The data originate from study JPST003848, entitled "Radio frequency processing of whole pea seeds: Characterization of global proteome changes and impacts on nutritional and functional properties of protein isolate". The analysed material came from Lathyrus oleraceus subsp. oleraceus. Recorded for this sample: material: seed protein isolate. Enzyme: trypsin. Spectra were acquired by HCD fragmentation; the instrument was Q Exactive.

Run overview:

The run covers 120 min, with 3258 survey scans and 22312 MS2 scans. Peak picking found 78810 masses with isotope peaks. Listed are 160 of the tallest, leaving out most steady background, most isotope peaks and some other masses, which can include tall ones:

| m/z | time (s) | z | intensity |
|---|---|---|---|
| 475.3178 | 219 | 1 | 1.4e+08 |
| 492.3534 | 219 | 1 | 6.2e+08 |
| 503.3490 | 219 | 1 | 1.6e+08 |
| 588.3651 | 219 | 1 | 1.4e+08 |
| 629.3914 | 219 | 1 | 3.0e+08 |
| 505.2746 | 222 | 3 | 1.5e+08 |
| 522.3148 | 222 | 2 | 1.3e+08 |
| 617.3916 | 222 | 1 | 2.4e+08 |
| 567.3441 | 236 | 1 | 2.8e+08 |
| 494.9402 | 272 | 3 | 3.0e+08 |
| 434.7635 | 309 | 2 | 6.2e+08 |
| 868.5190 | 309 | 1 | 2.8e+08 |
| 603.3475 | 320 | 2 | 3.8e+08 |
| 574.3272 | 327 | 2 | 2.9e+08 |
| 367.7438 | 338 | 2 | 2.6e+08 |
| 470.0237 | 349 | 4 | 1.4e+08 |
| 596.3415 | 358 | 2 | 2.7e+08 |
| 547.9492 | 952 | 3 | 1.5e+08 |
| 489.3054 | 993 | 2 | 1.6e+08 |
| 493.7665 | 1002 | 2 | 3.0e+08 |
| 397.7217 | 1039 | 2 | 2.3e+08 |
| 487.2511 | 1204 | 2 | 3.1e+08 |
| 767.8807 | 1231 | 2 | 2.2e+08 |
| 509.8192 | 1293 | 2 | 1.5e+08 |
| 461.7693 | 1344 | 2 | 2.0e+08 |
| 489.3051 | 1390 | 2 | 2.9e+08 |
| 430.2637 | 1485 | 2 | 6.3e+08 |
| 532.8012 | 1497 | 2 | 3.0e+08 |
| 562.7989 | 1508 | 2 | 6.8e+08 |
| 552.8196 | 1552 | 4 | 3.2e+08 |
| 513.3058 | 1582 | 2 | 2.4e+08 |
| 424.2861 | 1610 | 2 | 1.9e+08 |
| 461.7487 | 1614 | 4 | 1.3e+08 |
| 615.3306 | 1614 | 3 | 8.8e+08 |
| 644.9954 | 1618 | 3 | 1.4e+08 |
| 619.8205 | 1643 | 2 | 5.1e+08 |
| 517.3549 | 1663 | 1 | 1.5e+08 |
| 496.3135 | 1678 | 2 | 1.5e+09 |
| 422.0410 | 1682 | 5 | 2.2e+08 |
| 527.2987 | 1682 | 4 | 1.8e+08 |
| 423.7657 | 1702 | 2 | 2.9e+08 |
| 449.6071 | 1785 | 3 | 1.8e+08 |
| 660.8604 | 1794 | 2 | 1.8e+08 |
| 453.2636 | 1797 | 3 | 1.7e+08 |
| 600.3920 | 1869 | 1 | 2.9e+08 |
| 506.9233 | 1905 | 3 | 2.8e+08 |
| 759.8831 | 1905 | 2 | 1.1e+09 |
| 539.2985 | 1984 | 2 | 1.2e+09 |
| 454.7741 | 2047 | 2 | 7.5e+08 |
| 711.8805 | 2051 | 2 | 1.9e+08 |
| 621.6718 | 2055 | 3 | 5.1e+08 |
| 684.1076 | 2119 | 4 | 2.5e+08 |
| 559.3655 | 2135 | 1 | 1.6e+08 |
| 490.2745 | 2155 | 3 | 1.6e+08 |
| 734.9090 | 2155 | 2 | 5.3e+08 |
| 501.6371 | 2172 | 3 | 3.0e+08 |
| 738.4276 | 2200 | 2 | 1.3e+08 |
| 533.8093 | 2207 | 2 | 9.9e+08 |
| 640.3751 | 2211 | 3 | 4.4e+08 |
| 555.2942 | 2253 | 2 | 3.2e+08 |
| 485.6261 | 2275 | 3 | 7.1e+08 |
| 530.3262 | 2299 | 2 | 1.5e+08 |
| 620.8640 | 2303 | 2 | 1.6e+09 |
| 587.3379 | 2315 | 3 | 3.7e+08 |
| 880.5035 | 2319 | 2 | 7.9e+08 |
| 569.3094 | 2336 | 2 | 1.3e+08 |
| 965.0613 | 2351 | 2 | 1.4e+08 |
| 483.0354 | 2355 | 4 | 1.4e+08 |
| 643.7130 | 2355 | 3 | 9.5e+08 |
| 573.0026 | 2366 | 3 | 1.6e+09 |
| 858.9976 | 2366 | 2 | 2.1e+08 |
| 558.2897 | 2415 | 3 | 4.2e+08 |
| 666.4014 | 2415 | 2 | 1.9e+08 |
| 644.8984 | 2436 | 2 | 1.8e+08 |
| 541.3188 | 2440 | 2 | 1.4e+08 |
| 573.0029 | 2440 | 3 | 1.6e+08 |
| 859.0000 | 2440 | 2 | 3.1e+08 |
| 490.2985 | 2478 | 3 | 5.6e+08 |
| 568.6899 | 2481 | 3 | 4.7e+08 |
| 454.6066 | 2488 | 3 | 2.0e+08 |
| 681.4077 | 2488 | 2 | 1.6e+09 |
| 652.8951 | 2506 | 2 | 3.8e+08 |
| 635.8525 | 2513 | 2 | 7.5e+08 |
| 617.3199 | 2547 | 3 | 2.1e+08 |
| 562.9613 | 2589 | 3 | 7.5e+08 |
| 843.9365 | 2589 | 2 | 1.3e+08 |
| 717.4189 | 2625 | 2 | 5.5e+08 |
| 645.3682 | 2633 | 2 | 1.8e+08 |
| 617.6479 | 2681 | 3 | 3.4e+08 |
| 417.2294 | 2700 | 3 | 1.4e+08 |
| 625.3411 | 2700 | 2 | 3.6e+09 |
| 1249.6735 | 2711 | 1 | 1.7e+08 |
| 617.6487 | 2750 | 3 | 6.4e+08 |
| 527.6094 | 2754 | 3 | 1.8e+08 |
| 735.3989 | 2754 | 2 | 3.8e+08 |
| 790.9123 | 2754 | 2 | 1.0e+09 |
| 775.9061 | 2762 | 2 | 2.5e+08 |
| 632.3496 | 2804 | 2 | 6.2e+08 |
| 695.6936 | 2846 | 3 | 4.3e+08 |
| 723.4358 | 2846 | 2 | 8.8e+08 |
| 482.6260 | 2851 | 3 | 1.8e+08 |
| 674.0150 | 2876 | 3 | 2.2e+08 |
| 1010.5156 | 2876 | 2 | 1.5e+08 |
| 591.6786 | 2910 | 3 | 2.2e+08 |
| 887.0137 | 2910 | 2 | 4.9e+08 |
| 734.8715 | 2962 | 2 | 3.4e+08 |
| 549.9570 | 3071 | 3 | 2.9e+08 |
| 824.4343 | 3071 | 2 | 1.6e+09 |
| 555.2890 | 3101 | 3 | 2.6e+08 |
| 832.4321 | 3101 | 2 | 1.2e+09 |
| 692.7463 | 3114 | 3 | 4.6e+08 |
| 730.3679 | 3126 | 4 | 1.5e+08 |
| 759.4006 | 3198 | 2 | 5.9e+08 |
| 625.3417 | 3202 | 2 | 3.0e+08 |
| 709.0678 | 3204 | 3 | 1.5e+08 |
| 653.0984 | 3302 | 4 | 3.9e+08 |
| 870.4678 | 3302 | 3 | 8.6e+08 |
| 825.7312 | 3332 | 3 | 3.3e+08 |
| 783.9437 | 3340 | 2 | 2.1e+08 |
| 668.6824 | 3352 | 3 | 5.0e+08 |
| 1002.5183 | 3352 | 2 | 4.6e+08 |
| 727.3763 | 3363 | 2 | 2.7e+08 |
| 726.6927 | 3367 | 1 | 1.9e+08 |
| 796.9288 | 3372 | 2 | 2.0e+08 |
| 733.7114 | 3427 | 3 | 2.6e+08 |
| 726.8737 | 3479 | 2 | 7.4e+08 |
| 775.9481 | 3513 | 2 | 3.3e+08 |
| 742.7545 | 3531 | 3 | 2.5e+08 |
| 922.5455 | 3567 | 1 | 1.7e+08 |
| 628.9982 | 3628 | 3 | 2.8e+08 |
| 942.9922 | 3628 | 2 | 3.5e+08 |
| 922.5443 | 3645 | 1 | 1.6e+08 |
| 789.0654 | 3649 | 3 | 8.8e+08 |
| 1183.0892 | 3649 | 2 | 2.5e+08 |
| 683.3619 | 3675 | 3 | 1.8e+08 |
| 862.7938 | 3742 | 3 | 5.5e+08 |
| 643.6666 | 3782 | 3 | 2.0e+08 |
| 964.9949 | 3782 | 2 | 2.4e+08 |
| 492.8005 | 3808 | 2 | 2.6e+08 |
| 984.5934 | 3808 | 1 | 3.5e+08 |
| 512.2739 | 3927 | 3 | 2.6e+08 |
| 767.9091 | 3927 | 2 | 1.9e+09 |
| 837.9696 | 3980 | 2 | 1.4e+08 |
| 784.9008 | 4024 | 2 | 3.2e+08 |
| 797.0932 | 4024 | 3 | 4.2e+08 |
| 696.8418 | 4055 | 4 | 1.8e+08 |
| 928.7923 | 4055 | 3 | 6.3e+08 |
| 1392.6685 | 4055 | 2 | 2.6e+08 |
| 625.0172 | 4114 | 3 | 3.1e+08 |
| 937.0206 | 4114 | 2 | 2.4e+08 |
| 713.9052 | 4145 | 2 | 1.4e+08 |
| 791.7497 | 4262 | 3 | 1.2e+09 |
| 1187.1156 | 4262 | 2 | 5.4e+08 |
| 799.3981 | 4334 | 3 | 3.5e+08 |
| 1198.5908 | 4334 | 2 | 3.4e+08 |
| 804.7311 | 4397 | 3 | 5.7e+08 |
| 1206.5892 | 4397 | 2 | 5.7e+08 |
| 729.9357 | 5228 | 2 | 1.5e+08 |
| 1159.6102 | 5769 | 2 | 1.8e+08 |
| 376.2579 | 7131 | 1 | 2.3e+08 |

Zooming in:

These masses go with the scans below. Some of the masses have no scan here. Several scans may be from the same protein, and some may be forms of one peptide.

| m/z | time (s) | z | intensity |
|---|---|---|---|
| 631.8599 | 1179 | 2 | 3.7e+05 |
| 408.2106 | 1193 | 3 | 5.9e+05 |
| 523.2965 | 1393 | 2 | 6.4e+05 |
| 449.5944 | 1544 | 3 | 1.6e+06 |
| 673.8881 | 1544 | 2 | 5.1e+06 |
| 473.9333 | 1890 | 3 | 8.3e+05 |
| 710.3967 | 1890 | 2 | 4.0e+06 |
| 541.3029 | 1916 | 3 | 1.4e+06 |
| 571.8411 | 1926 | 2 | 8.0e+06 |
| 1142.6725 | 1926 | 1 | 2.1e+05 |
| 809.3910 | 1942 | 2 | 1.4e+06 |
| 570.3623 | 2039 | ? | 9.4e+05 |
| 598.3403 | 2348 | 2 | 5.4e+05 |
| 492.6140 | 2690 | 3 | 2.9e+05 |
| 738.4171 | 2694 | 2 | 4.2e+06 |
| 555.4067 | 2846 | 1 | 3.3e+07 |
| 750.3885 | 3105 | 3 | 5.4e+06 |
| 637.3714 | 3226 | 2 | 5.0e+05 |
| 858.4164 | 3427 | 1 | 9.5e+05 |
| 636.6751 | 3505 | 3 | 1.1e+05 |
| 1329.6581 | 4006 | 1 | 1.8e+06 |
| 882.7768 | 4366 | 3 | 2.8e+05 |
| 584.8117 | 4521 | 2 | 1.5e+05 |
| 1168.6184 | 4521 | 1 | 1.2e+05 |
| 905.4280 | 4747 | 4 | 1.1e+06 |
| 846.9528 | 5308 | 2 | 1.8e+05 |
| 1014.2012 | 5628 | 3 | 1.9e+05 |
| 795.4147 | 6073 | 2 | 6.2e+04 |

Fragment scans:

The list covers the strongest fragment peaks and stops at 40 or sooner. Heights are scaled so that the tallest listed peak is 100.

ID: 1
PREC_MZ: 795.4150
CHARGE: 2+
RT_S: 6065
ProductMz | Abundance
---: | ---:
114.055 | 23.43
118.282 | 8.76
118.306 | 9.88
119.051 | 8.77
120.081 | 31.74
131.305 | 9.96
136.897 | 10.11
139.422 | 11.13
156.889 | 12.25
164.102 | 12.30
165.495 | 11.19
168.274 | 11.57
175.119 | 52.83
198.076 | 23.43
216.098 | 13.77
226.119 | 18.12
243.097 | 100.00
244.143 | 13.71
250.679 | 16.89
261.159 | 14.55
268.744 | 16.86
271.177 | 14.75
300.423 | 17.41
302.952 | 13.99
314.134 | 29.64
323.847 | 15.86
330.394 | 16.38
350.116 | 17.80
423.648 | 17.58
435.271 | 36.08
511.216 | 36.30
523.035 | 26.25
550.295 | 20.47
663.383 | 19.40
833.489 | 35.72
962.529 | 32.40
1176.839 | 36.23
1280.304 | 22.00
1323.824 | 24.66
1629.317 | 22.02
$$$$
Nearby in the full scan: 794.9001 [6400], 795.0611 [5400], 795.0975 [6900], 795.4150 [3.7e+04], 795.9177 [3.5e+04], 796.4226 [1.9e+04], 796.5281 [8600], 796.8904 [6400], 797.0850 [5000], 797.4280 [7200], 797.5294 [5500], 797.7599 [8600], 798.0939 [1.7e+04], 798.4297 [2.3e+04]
Peak labels: y1 (175.119) | y3 (435.271) | y4 (550.295) | y5 (663.383) | y7 (833.489) | y8 (962.529) | b1 (114.055) | b2 (243.097) | b3 (314.134) | y2-17 (271.177) | b5-18 (511.216) | NT internal (216.098) | FL internal (261.159) | imm F (120.081)
Top candidate: [+42.0106]-AEANTVEGILDFLR
Reliability: 0.99
From: Protein kinase domain-containing protein (KIW84_013469, A0A9D5BKN5)

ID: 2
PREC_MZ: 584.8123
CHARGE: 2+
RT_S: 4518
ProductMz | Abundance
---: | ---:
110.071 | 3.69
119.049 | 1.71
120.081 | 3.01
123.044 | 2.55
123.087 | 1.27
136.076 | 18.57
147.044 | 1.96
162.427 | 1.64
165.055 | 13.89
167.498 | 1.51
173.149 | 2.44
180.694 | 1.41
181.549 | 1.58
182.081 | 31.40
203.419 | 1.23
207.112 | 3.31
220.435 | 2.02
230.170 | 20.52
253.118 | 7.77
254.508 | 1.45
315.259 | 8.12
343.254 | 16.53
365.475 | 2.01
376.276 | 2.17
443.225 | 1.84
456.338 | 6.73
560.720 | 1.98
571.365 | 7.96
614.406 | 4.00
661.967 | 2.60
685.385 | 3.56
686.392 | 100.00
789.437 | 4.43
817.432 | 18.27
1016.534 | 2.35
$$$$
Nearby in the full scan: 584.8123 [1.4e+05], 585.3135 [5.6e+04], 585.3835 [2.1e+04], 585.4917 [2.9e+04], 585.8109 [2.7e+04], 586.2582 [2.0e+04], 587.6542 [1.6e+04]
Peak labels: y1 (182.081) | y2 (253.118) | b1 (343.254) | b2 (456.338) | b3 (571.365) | b4 (686.392) | b5 (817.432) | a1 (315.259) | a5 (789.437) | imm Y (136.076) | tag ion (230.170)
Top candidate: [+229.1629]-LIDDMVAY
Reliability: 0.99
From: Isocitrate dehydrogenase [NADP] (KIW84_021451, A0A9D4YBP9)

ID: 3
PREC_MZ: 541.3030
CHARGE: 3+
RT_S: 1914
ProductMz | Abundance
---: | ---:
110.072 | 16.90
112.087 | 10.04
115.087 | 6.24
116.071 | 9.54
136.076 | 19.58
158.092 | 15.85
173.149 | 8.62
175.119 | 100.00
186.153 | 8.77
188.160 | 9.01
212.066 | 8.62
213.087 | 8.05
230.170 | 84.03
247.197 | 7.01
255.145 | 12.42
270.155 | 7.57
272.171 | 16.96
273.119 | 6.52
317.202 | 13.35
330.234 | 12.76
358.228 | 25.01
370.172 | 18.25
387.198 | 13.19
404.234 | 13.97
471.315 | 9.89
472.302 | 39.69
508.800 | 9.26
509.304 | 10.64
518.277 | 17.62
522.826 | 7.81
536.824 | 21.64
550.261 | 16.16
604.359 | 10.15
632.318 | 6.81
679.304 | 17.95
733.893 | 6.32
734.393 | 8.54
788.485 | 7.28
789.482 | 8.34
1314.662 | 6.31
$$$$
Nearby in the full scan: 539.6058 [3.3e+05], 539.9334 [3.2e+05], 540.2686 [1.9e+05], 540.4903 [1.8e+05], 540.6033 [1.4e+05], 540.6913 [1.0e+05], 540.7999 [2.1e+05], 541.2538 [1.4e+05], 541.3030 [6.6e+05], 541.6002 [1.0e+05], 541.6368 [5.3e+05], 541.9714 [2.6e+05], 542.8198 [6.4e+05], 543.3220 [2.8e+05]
Peak labels: y1 (175.119) | y3 (387.198) | y4 (550.261) | y5 (679.304) | b1 (358.228) | b2 (471.315) | b4(2+) (472.302) | b5(2+) (536.824) | y1-17 (158.092) | y2-17 (273.119) | y3-17 (370.172) | a1 (330.234) | PD internal (213.087) | imm R-17 (112.087) | imm Y (136.076) | tag ion (230.170)
Top candidate: [+229.1629]-QLK[+229.1629]DEYPDR
Reliability: 0.99
From: dihydropyrimidine dehydrogenase (NADP(+)) (KIW84_010769, A0A9D4YPW3)

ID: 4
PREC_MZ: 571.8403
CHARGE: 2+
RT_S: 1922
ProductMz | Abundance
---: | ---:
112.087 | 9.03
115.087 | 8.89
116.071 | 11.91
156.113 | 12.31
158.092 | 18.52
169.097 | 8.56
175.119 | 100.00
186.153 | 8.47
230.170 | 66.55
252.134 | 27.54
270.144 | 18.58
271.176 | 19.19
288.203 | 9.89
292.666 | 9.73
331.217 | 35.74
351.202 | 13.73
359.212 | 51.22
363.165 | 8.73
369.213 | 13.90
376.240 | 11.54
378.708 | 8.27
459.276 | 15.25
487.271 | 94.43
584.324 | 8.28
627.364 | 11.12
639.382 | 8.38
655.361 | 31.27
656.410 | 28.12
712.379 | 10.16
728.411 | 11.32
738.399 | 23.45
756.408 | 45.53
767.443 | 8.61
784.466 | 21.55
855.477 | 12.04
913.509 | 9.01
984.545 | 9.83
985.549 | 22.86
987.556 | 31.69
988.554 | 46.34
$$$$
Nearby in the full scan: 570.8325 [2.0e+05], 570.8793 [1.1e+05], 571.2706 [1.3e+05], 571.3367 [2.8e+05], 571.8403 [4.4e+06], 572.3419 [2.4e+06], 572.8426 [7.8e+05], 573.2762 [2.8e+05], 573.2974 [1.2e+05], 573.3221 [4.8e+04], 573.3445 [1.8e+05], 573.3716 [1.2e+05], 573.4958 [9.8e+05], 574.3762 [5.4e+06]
Peak labels: y1 (175.119) | y2 (288.203) | y6 (656.410) | y7 (784.466) | b1 (359.212) | b2 (487.271) | b3 (584.324) | b4 (655.361) | b5 (756.408) | b6 (855.477) | y1-17 (158.092) | y2-17 (271.176) | y6-17 (639.382) | y7-17 (767.443) | b5-18 (738.399) | a1 (331.217) | a2 (459.276) | a4 (627.364) | a5 (728.411) | PA internal (169.097) | PAT-18 internal (252.134) | PAT internal (270.144) | PATV internal (369.213) | imm R-17 (112.087) | tag ion (230.170)
Top candidate: [+229.1629]-EQPATVLR
Reliability: 0.99
From: Isocitrate lyase (KIW84_036285, A0A9D4Y472)

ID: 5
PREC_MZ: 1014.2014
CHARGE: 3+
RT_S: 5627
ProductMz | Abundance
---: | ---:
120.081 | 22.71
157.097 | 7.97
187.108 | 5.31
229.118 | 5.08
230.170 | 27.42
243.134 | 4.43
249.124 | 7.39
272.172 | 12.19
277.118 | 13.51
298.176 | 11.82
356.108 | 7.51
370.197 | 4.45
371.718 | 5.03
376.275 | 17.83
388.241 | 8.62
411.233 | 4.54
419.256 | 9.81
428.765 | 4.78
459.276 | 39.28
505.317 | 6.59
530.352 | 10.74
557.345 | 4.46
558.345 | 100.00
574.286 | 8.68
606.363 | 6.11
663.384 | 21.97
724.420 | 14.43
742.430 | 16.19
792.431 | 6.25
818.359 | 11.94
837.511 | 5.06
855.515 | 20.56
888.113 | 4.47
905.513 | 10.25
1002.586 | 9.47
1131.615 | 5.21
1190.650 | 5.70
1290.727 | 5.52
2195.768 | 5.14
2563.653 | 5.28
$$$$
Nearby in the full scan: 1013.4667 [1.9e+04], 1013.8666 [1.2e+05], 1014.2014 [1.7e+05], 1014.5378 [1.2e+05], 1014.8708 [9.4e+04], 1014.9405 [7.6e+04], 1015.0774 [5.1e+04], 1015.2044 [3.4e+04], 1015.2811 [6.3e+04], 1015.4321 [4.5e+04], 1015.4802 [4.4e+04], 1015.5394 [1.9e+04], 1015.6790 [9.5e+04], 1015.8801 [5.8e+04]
Peak labels: y1 (376.275) | y2 (505.317) | y3 (606.363) | y4 (663.384) | y5 (792.431) | y6 (905.513) | y9 (1190.650) | b2 (388.241) | b3 (459.276) | b4 (558.345) | b6 (742.430) | b7 (855.515) | b8 (1002.586) | b9 (1131.615) | b6-18 (724.420) | b7-18 (837.511) | a4 (530.352) | VG internal (157.097) | VE internal (229.118) | EL internal (243.134) | FE-28 internal (249.124) | FE internal (277.118) | PSL internal (298.176) | PSLFE internal (574.286) | imm F (120.081) | tag ion (230.170)
Top candidate: [+229.1629]-SAAVPSLFEEDVEFVGVELEGTEK[+229.1629] at M+1
Reliability: 0.99
From: SIT4 phosphatase-associated family protein (KIW84_057722, A0A9D4X3W2)

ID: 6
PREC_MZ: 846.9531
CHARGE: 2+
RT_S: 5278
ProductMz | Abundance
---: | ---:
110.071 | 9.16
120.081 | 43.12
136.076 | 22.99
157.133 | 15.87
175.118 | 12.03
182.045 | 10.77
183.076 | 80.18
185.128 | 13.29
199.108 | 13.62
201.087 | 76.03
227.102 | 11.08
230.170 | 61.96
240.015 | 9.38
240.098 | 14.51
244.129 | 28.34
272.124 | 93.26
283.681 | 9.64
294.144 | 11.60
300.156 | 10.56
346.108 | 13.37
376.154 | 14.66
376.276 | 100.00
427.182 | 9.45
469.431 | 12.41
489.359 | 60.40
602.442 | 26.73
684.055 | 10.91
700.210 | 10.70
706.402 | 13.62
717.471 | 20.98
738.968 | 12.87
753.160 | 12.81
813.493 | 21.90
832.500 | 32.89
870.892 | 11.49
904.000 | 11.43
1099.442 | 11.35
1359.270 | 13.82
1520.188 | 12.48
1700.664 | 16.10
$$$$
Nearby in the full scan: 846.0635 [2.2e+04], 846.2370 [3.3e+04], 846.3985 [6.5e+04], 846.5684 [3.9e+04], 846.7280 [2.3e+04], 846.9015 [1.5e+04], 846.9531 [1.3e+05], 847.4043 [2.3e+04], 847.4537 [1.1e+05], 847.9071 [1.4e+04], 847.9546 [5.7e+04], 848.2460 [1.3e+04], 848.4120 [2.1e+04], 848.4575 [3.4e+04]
Peak labels: y1 (376.276) | y2 (489.359) | y3 (602.442) | y4 (717.471) | y5 (832.500) | b2 (201.087) | b3 (272.124) | b2-18 (183.076) | a3 (244.129) | AL-28 internal (157.133) | AL internal (185.128) | ALD internal (300.156) | LDM[+15.9949] internal (376.154) | tag ion (230.170)
Top candidate: [+42.0106]-SAALDM[+15.9949]TLDDIIK[+229.1629]
Reliability: 0.99
From: THO complex subunit 4A (KIW84_075973, A0A9D4VV41)

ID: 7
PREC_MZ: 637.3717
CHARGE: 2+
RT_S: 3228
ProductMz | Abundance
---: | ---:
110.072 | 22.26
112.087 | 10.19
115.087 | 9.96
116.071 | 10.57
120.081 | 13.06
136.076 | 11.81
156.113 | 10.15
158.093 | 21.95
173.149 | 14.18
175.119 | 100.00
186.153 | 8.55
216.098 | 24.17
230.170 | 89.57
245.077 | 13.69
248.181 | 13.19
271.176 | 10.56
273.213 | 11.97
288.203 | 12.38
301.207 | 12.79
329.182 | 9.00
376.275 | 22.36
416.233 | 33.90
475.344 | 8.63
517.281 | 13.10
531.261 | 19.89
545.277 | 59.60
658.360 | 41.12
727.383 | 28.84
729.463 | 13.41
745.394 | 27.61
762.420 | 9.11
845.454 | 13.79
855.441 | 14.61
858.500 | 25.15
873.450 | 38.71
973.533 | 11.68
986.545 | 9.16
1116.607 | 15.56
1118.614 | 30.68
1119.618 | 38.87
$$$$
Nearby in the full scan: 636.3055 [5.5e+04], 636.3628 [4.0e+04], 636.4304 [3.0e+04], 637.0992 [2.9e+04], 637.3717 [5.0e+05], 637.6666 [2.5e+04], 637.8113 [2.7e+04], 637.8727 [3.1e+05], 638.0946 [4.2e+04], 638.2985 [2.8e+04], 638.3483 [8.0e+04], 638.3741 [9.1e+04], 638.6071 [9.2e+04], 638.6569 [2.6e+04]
Peak labels: y1 (175.119) | y2 (288.203) | y6 (729.463) | y7 (858.500) | y8 (973.533) | b1 (301.207) | b2 (416.233) | b3 (545.277) | b4 (658.360) | b5 (745.394) | b6 (873.450) | b7 (986.545) | y1-17 (158.093) | y2-17 (271.176) | b5-18 (727.383) | b6-18 (855.441) | a1 (273.213) | a3 (517.281) | a6 (845.454) | SQ internal (216.098) | DE internal (245.077) | ISQ internal (329.182) | imm R-17 (112.087) | tag ion (230.170)
Top candidate: [+229.1629]-ADEISQIIR
Reliability: 0.99
From: ATP synthase subunit alpha, chloroplastic (atpA, P08215)

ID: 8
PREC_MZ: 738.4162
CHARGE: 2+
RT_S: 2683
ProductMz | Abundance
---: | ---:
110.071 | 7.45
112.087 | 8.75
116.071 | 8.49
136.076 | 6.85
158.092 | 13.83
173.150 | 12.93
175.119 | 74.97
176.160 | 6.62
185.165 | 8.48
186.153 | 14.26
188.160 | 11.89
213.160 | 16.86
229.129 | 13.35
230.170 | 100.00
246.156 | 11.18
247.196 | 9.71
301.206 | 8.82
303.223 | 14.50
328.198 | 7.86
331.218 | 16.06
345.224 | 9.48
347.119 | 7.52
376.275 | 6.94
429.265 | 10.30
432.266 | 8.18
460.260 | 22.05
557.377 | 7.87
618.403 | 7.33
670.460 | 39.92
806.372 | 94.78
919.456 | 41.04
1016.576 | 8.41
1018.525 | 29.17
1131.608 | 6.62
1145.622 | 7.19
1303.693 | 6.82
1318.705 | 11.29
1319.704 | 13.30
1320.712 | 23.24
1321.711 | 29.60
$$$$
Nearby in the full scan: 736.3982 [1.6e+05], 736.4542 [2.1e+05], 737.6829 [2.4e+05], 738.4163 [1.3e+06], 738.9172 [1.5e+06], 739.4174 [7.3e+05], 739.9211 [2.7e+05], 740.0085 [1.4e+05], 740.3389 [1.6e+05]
Peak labels: y1 (175.119) | y2 (246.156) | y3 (345.224) | y5 (557.377) | y6 (670.460) | y10 (1016.576) | y11 (1145.622) | b1 (331.218) | b2 (460.260) | b6 (806.372) | b7 (919.456) | b8 (1018.525) | b9 (1131.608) | y1-17 (158.092) | y2-17 (229.129) | y3-17 (328.198) | a1 (303.223) | a2 (432.266) | IV-28 internal (185.165) | IV internal (213.160) | SGSD internal (347.119) | imm R-17 (112.087) | tag ion (230.170)
Top candidate: [+229.1629]-TESGSDIVIVAR
Reliability: 0.99
From: Isocitrate lyase (KIW84_036285, A0A9D4Y472)

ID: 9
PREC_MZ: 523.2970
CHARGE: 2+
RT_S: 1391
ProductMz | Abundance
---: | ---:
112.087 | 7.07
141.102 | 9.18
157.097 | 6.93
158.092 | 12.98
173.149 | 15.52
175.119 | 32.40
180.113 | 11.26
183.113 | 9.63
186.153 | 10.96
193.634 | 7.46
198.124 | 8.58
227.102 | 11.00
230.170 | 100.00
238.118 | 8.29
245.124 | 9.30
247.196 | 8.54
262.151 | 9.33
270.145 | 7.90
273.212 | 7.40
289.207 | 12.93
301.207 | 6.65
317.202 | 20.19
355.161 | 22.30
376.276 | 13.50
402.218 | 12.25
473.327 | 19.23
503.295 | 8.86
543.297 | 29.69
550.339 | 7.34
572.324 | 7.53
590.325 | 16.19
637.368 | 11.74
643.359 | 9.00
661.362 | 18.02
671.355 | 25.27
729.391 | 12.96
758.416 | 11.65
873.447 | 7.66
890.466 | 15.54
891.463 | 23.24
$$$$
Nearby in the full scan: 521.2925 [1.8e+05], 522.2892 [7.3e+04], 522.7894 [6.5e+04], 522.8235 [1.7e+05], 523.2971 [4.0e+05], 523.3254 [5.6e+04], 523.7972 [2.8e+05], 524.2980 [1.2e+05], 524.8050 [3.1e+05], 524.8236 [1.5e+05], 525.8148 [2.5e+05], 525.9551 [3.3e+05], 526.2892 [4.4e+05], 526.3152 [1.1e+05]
Peak labels: y1 (175.119) | y2 (262.151) | y4 (503.295) | y6 (729.391) | b1 (317.202) | b3 (543.297) | b4 (671.355) | y1-17 (158.092) | y2-17 (245.124) | a1 (289.207) | a4 (643.359) | PEQ internal (355.161) | imm R-17 (112.087) | tag ion (230.170)
Top candidate: [+229.1629]-SPEQLSR
Reliability: 0.95
From: 2-oxoglutarate dehydrogenase, mitochondrial (KIW84_035600, A0A9D4Y1Z3)

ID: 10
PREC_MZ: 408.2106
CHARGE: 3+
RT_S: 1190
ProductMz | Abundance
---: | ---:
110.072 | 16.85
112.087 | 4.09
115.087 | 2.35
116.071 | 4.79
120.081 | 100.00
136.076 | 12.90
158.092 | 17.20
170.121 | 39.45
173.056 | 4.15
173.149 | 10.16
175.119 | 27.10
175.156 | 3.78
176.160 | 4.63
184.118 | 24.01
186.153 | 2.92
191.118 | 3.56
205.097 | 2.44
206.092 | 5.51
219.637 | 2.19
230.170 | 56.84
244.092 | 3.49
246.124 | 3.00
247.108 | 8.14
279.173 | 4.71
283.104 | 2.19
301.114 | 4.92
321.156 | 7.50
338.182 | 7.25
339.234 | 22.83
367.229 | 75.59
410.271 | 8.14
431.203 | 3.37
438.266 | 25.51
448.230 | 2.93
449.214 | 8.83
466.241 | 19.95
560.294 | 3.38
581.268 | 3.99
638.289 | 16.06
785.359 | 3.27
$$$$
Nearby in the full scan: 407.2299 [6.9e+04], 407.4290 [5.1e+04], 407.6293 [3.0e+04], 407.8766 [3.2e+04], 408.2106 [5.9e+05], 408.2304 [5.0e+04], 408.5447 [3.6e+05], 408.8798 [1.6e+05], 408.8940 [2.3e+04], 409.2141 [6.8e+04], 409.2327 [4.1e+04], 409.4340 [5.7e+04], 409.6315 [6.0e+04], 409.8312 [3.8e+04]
Peak labels: y1 (175.119) | y2 (338.182) | y3 (466.241) | y4 (581.268) | y5 (638.289) | y6 (785.359) | b1 (367.229) | b1(2+) (184.118) | b2 (438.266) | b2(2+) (219.637) | y1-17 (158.092) | y2-17 (321.156) | y3-18 (448.230) | y3-17 (449.214) | a1 (339.234) | a2 (410.271) | GD internal (173.056) | FG internal (205.097) | DQ internal (244.092) | GDQ internal (301.114) | imm H (110.072) | imm R-17 (112.087) | imm F (120.081) | imm Y (136.076) | tag ion (230.170)
Top candidate: [+229.1629]-HAFGDQYR
Reliability: 0.99
From: Isocitrate dehydrogenase [NADP] (KIW84_021451, A0A9D4YBP9)

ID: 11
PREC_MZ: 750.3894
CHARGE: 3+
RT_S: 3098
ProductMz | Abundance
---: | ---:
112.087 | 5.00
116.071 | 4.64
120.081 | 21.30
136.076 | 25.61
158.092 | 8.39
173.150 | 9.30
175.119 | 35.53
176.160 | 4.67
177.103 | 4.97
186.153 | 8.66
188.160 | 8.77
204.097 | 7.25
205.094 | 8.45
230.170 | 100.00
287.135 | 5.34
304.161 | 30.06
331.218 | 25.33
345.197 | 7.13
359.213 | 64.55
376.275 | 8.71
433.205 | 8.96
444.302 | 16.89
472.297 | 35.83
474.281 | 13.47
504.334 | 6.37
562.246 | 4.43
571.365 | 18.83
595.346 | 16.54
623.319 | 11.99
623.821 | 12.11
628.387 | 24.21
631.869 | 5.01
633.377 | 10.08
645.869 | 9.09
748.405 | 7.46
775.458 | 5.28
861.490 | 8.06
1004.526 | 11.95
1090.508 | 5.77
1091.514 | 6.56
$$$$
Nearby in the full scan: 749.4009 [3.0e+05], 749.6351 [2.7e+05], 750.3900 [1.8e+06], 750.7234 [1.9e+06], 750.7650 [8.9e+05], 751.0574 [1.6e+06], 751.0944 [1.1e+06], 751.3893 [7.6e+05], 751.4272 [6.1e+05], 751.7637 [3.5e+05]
Peak labels: y1 (175.119) | y2 (304.161) | y3 (433.205) | y4 (562.246) | y7(2+) (623.319) | b1 (359.213) | b2 (472.297) | b3 (571.365) | b4 (628.387) | b5 (775.458) | b7 (1004.526) | y1-17 (158.092) | y2-17 (287.135) | a1 (331.218) | a2 (444.302) | imm R-17 (112.087) | imm F (120.081) | imm Y (136.076) | tag ion (230.170) | y7(2+) M+1 (623.821)
Top candidate: [+229.1629]-EIVGFNDYYK[+229.1629]EEER
Reliability: 0.99
From: Isocitrate lyase (KIW84_036285, A0A9D4Y472)

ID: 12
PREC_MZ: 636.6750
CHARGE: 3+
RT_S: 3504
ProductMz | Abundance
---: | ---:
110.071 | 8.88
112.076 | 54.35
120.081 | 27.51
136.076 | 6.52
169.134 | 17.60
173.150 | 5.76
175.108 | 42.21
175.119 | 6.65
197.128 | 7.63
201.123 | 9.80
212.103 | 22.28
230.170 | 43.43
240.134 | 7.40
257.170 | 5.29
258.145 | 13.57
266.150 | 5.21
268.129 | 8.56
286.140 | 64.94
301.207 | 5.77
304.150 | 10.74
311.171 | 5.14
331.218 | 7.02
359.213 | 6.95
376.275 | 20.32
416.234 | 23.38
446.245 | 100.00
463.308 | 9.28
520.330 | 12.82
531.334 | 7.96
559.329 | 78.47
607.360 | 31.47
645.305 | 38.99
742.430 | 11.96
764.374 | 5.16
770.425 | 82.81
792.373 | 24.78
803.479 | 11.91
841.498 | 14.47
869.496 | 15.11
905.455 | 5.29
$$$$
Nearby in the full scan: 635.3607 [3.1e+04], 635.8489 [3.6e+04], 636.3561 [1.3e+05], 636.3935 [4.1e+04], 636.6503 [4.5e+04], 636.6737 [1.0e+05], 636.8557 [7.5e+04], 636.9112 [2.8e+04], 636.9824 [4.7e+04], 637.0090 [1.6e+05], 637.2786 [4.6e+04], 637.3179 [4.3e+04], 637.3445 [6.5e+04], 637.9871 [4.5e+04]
Peak labels: y1 (376.275) | y2 (463.308) | y3 (520.330) | y4 (607.360) | y6 (803.479) | b1 (301.207) | b2 (416.234) | b5 (645.305) | b6 (792.373) | b7 (905.455) | a6 (764.374) | imm F (120.081) | tag ion (230.170)
Top candidate: [+229.1629]-AN[+0.9840]GGDFLEAPVSGSK[+229.1629]
Reliability: 0.99
From: Oxidoreductase glyr1 (KIW84_045388, A0A9D5AX55)

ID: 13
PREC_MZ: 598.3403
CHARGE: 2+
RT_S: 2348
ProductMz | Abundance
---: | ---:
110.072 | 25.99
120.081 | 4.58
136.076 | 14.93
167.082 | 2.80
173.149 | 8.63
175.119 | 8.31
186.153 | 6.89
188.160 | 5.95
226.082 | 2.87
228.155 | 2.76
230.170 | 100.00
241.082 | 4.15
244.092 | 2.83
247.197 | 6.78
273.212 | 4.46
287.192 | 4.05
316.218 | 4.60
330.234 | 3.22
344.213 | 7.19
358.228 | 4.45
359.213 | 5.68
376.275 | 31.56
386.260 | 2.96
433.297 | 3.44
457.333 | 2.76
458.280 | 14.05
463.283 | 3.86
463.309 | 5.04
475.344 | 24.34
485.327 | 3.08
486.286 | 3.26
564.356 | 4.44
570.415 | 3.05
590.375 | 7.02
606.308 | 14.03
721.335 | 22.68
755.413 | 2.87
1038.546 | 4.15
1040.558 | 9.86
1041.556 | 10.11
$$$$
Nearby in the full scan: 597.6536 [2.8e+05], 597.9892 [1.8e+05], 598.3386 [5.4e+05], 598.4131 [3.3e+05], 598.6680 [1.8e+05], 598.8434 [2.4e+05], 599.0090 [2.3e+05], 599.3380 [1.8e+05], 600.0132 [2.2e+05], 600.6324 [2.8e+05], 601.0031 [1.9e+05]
Peak labels: y1 (376.275) | y2 (475.344) | y3 (590.375) | b1 (287.192) | b2 (344.213) | b4 (606.308) | b5 (721.335) | y2-18 (457.333) | a2 (316.218) | a3 (463.283) | imm F (120.081) | tag ion (230.170)
Top candidate: [+229.1629]-GGFDDVK[+229.1629]
Reliability: 0.98
From: 2-oxoglutarate dehydrogenase, mitochondrial (KIW84_035600, A0A9D4Y1Z3)

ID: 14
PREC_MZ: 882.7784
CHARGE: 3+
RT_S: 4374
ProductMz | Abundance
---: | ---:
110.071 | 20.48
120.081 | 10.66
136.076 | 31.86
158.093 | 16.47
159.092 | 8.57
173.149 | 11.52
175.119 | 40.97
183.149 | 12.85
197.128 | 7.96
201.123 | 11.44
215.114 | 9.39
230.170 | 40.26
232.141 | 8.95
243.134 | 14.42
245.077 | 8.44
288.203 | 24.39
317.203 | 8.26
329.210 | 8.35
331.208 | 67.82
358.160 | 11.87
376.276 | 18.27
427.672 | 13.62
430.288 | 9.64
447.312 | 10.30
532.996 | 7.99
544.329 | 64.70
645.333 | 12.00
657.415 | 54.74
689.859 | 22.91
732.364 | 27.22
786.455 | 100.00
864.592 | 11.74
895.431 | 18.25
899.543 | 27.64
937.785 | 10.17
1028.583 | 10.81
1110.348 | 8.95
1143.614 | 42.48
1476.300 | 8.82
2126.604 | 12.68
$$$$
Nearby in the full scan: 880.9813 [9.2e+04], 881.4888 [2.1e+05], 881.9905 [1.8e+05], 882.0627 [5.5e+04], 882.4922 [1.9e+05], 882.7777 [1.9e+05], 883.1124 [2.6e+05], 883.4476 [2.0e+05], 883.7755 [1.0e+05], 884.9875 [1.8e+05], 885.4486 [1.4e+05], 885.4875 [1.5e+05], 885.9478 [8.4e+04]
Peak labels: y1 (175.119) | y2 (232.141) | y3 (331.208) | y7 (645.333) | y8 (732.364) | y9 (895.431) | b1 (317.203) | b2 (430.288) | b3 (544.329) | b4 (657.415) | b5 (786.455) | b6 (899.543) | b7 (1028.583) | b8 (1143.614) | y1-17 (158.093) | y2-17 (215.114) | IE internal (243.134) | ED internal (245.077) | IED internal (358.160) | imm Y (136.076) | tag ion (230.170)
Top candidate: [+229.1629]-SLNIEIEDLGTSSYYSAGADVGR
Reliability: 0.99
From: Cupin type-2 domain-containing protein (KIW84_030381, A0A9D4XPH6)

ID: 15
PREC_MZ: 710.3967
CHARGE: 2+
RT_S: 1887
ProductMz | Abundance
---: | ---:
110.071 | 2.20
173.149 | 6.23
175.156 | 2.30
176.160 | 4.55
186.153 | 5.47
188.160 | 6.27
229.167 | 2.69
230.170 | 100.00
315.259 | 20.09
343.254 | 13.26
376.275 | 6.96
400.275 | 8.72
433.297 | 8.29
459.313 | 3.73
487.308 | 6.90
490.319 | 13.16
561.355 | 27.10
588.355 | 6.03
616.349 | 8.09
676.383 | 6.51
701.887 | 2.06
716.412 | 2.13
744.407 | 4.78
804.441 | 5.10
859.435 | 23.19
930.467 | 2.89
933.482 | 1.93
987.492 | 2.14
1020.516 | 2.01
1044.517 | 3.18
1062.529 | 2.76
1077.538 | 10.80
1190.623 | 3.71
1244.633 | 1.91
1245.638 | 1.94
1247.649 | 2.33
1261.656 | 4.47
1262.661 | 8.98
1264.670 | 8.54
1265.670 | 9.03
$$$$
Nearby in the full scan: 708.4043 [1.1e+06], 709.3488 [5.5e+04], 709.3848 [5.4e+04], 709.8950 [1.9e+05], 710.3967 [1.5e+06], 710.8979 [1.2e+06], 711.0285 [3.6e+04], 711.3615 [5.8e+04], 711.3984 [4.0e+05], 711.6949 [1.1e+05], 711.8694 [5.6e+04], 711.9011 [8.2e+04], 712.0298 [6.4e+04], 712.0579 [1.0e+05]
Peak labels: y1 (376.275) | y2 (433.297) | y3 (490.319) | y4 (561.355) | y5 (676.383) | y6 (804.441) | y7 (933.482) | y8 (1020.516) | y9 (1077.538) | b1 (343.254) | b2 (400.275) | b3 (487.308) | b4 (616.349) | b5 (744.407) | b6 (859.435) | b7 (930.467) | b8 (987.492) | b9 (1044.517) | a1 (315.259) | a3 (459.313) | a4 (588.355) | a5 (716.412) | p-17(2+) (701.887) | tag ion (230.170)
Top candidate: [+229.1629]-IGSEQDAGGK[+229.1629]
Reliability: 0.99
From: Co-chaperone protein p23 (KIW84_030986, A0A9D4XR91)

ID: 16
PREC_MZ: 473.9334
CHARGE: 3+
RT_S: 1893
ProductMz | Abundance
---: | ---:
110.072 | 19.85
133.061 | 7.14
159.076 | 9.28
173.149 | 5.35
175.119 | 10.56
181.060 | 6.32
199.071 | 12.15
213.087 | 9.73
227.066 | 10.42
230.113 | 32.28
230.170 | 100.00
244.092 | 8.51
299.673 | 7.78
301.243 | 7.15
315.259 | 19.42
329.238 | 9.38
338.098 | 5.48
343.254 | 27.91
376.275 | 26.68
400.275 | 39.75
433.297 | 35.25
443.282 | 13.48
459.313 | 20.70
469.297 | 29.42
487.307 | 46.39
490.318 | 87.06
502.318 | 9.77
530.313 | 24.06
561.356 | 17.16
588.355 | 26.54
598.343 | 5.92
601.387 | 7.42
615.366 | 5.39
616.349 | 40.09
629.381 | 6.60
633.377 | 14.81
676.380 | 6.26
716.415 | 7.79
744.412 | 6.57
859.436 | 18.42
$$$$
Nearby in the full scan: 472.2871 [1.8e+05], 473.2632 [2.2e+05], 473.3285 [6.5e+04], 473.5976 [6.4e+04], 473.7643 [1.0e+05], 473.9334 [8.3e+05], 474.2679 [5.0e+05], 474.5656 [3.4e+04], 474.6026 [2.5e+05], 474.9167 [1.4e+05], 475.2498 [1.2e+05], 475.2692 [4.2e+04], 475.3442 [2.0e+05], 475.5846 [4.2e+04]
The same neutral mass as scan 15, in a different charge state and at about the same time. Recurring here: that scan's b4, b5, b6, y1, y2, y3, y4 and y5.
Peak labels: y1 (376.275) | y2 (433.297) | y3 (490.318) | y4 (561.356) | y5 (676.380) | b1 (343.254) | b2 (400.275) | b3 (487.307) | b4 (616.349) | b5 (744.412) | b6 (859.436) | b3-18 (469.297) | b4-18 (598.343) | a1 (315.259) | a3 (459.313) | a4 (588.355) | a5 (716.415) | QD internal (244.092) | tag ion (230.170)
Top candidate: [+229.1629]-IGSEQDAGGK[+229.1629]
Reliability: 0.99
From: Co-chaperone protein p23 (KIW84_030986, A0A9D4XR91)

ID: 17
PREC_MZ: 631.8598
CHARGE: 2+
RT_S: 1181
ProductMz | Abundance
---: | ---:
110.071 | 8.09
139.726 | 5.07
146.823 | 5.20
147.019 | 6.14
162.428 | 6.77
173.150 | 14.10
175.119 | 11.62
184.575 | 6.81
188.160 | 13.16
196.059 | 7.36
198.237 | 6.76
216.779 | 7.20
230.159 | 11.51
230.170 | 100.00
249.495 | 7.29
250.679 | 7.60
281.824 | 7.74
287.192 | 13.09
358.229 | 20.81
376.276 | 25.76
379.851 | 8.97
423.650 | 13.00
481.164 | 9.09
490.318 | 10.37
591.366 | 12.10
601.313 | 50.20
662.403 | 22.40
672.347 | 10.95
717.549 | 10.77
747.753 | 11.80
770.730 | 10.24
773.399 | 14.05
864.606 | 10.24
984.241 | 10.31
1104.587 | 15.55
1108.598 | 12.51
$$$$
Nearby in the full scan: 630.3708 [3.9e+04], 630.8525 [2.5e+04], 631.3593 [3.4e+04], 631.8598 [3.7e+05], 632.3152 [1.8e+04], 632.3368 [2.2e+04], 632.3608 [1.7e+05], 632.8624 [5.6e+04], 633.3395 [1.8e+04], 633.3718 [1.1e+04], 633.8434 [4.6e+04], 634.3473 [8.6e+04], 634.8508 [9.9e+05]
Peak labels: -
Top candidate: no confident match

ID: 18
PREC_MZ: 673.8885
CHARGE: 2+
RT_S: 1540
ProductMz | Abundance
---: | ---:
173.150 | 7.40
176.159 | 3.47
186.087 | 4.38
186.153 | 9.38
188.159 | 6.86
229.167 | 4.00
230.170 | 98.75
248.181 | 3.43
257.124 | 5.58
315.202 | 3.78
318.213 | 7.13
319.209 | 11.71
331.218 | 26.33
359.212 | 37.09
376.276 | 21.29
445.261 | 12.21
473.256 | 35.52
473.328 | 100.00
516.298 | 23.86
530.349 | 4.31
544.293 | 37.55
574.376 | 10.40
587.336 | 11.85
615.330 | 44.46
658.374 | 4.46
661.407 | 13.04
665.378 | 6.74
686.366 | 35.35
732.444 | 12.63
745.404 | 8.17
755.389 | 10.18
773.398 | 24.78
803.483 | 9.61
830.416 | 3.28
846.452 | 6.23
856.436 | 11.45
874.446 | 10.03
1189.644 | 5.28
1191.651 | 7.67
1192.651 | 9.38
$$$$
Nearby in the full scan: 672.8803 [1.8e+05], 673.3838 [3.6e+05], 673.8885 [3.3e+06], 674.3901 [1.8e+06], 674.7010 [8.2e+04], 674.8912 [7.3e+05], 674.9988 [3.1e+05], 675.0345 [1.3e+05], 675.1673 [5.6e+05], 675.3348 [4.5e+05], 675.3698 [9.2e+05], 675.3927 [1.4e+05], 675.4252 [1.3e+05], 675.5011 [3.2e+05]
Peak labels: y1 (376.276) | y2 (473.328) | y3 (574.376) | y4 (661.407) | y5 (732.444) | y6 (803.483) | b1 (359.212) | b2 (473.256) | b3 (544.293) | b4 (615.330) | b5 (686.366) | b6 (773.398) | b7 (874.446) | b6-18 (755.389) | b7-18 (856.436) | a1 (331.218) | a2 (445.261) | a3 (516.298) | a4 (587.336) | a5 (658.374) | a6 (745.404) | a7 (846.452) | p-17(2+) (665.378) | NA internal (186.087) | NAA internal (257.124) | tag ion (230.170)
Top candidate: [+229.1629]-ENAAASTPK[+229.1629]
Reliability: 0.99
From: Histone H2A.1 (P25470)

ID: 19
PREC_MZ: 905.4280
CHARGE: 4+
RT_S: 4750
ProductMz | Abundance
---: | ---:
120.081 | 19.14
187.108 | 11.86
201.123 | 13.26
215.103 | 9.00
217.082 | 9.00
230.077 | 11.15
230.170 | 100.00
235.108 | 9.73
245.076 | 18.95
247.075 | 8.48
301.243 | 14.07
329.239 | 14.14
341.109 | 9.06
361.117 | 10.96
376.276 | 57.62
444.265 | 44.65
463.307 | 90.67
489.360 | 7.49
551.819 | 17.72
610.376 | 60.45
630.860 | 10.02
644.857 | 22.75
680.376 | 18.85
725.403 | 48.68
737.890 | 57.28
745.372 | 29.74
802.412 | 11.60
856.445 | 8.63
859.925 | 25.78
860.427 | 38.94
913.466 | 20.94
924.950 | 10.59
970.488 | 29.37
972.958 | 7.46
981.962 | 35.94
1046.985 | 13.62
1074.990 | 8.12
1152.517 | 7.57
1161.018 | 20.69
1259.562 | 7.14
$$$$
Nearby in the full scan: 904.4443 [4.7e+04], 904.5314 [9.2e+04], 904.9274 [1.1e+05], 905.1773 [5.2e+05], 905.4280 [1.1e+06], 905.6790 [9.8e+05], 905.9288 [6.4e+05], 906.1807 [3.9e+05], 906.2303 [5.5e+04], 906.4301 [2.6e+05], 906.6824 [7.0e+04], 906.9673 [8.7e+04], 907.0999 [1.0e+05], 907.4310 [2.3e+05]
Peak labels: y1 (376.276) | y2 (463.307) | y3 (610.376) | y4 (725.403) | y5 (856.445) | y6 (913.466) | y7 (970.488) | b1 (329.239) | b2 (444.265) | b4 (745.372) | b5(2+) (551.819) | b6(2+) (644.857) | b7(2+) (680.376) | b8(2+) (737.890) | b9(2+) (802.412) | b10(2+) (859.925) | b12(2+) (981.962) | b14(2+) (1074.990) | b16(2+) (1161.018) | b12-18(2+) (972.958) | a1 (301.243) | DV-28 internal (187.108) | DV internal (215.103) | DE-28 internal (217.082) | GGD internal (230.077) | FS internal (235.108) | DE internal (245.076) | MD internal (247.075) | GGMD internal (361.117) | imm F (120.081) | tag ion (230.170) | b10(2+) M+1 (860.427)
Top candidate: [+229.1629]-VDWDK[+229.1629]WADEDEDEGGDVDLGGMDFSK[+229.1629] at M+1
Reliability: 0.99
From: Co-chaperone protein p23 (KIW84_030986, A0A9D4XR91)

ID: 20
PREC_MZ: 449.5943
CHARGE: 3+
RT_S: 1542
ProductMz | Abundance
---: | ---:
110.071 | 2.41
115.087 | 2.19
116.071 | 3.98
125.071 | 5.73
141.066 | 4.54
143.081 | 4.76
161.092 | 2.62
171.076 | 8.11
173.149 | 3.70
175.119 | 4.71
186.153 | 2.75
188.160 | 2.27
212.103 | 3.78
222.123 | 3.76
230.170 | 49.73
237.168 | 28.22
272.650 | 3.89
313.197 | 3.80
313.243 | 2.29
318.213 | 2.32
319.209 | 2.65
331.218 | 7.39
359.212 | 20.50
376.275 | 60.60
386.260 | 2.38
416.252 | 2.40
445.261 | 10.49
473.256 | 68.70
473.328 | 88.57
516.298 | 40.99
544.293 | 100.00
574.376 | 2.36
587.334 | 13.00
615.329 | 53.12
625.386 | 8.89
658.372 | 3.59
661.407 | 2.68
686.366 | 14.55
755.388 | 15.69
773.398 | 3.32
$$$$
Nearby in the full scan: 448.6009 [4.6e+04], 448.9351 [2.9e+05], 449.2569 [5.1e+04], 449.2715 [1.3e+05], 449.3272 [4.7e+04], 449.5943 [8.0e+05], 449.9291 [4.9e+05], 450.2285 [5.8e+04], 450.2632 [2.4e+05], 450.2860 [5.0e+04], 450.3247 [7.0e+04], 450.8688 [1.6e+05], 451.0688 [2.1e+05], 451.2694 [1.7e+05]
Same neutral mass as scan 18, in a different charge state and at about the same time. Recurring here: scan 18's b3, b4, b5, b6, y1, y2, y3 and y4.
Peak labels: y1 (376.275) | y2 (473.328) | y2(2+) (237.168) | y3 (574.376) | y4 (661.407) | b1 (359.212) | b2 (473.256) | b3 (544.293) | b4 (615.329) | b5 (686.366) | b6 (773.398) | b6-18 (755.388) | a1 (331.218) | a2 (445.261) | a3 (516.298) | a4 (587.334) | a5 (658.372) | AA-28 internal (115.087) | AA internal (143.081) | tag ion (230.170)
Top candidate: [+229.1629]-ENAAASTPK[+229.1629]
Reliability: 0.99
From: Histone H2A.1 (P25470)

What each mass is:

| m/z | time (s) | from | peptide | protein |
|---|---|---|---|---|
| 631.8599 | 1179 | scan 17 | no label | - |
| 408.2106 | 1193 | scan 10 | [+229.1629]-HAFGDQYR | Isocitrate dehydrogenase [NADP] (A0A9D4YBP9) |
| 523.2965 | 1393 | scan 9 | [+229.1629]-SPEQLSR | 2-oxoglutarate dehydrogenase, mitochondrial (A0A9D4Y1Z3) |
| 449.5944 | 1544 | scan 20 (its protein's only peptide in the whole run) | [+229.1629]-ENAAASTPK[+229.1629] | Histone H2A.1 (P25470) (rests on one peptide) |
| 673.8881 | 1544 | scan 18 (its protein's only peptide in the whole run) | [+229.1629]-ENAAASTPK[+229.1629] | Histone H2A.1 (P25470) (rests on one peptide) |
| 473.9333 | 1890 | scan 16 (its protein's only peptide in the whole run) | [+229.1629]-IGSEQDAGGK[+229.1629] | Co-chaperone protein p23 (A0A9D4XR91) (rests on one peptide) |
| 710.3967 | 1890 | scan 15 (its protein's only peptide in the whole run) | [+229.1629]-IGSEQDAGGK[+229.1629] | Co-chaperone protein p23 (A0A9D4XR91) (rests on one peptide) |
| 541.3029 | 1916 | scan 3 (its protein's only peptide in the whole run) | [+229.1629]-QLK[+229.1629]DEYPDR | dihydropyrimidine dehydrogenase (NADP(+)) (A0A9D4YPW3) (rests on one peptide) |
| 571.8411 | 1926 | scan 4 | [+229.1629]-EQPATVLR | Isocitrate lyase (A0A9D4Y472) |
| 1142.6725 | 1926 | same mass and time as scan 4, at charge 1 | [+229.1629]-EQPATVLR | Isocitrate lyase (A0A9D4Y472) |
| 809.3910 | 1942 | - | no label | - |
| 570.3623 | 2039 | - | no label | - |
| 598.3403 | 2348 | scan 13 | [+229.1629]-GGFDDVK[+229.1629] | 2-oxoglutarate dehydrogenase, mitochondrial (A0A9D4Y1Z3) |
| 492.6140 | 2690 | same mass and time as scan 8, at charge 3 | [+229.1629]-TESGSDIVIVAR | Isocitrate lyase (A0A9D4Y472) |
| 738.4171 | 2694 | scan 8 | [+229.1629]-TESGSDIVIVAR | Isocitrate lyase (A0A9D4Y472) |
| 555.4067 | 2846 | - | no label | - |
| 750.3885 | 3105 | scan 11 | [+229.1629]-EIVGFNDYYK[+229.1629]EEER | Isocitrate lyase (A0A9D4Y472) |
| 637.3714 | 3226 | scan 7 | [+229.1629]-ADEISQIIR | atpA |
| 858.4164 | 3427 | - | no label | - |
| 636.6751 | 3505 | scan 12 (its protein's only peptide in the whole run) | [+229.1629]-AN[+0.9840]GGDFLEAPVSGSK[+229.1629] | Oxidoreductase glyr1 (A0A9D5AX55) (rests on one peptide) |
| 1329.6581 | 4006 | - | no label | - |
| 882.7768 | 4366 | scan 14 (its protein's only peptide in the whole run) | [+229.1629]-SLNIEIEDLGTSSYYSAGADVGR | Cupin type-2 domain-containing protein (A0A9D4XPH6) (rests on one peptide) |
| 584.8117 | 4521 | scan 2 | [+229.1629]-LIDDMVAY | Isocitrate dehydrogenase [NADP] (A0A9D4YBP9) |
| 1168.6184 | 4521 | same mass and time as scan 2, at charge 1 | [+229.1629]-LIDDMVAY | Isocitrate dehydrogenase [NADP] (A0A9D4YBP9) |
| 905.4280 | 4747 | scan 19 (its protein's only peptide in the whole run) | [+229.1629]-VDWDK[+229.1629]WADEDEDEGGDVDLGGMDFSK[+229.1629] at M+1 | Co-chaperone protein p23 (A0A9D4XR91) (rests on one peptide) |
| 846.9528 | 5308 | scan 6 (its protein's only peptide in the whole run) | [+42.0106]-SAALDM[+15.9949]TLDDIIK[+229.1629] | THO complex subunit 4A (A0A9D4VV41) (rests on one peptide) |
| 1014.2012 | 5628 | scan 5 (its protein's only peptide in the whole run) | [+229.1629]-SAAVPSLFEEDVEFVGVELEGTEK[+229.1629] at M+1 | SIT4 phosphatase-associated family protein (A0A9D4X3W2) (rests on one peptide) |
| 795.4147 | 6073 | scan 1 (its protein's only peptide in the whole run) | [+42.0106]-AEANTVEGILDFLR | Protein kinase domain-containing protein (A0A9D5BKN5) (rests on one peptide) |

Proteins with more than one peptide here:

- Scans 2 and 10: 2 peptides of Isocitrate dehydrogenase [NADP] (KIW84_021451, A0A9D4YBP9). These scans cover residues 135-142 and 252-259 of its 412 residues.
- Scans 4, 8 and 11: 3 peptides of Isocitrate lyase (KIW84_036285, A0A9D4Y472). These scans cover residues 11-18, 155-166 and 283-296 of its 305 residues.
- Scans 9 and 13: 2 peptides of 2-oxoglutarate dehydrogenase, mitochondrial (KIW84_035600, A0A9D4Y1Z3). These scans cover residues 584-590 and 978-984 of its 1023 residues.
- Scans 15, 16 and 19: 2 peptides of Co-chaperone protein p23 (KIW84_030986, A0A9D4XR91). These scans cover residues 113-138 and 227-236 of its 252 residues.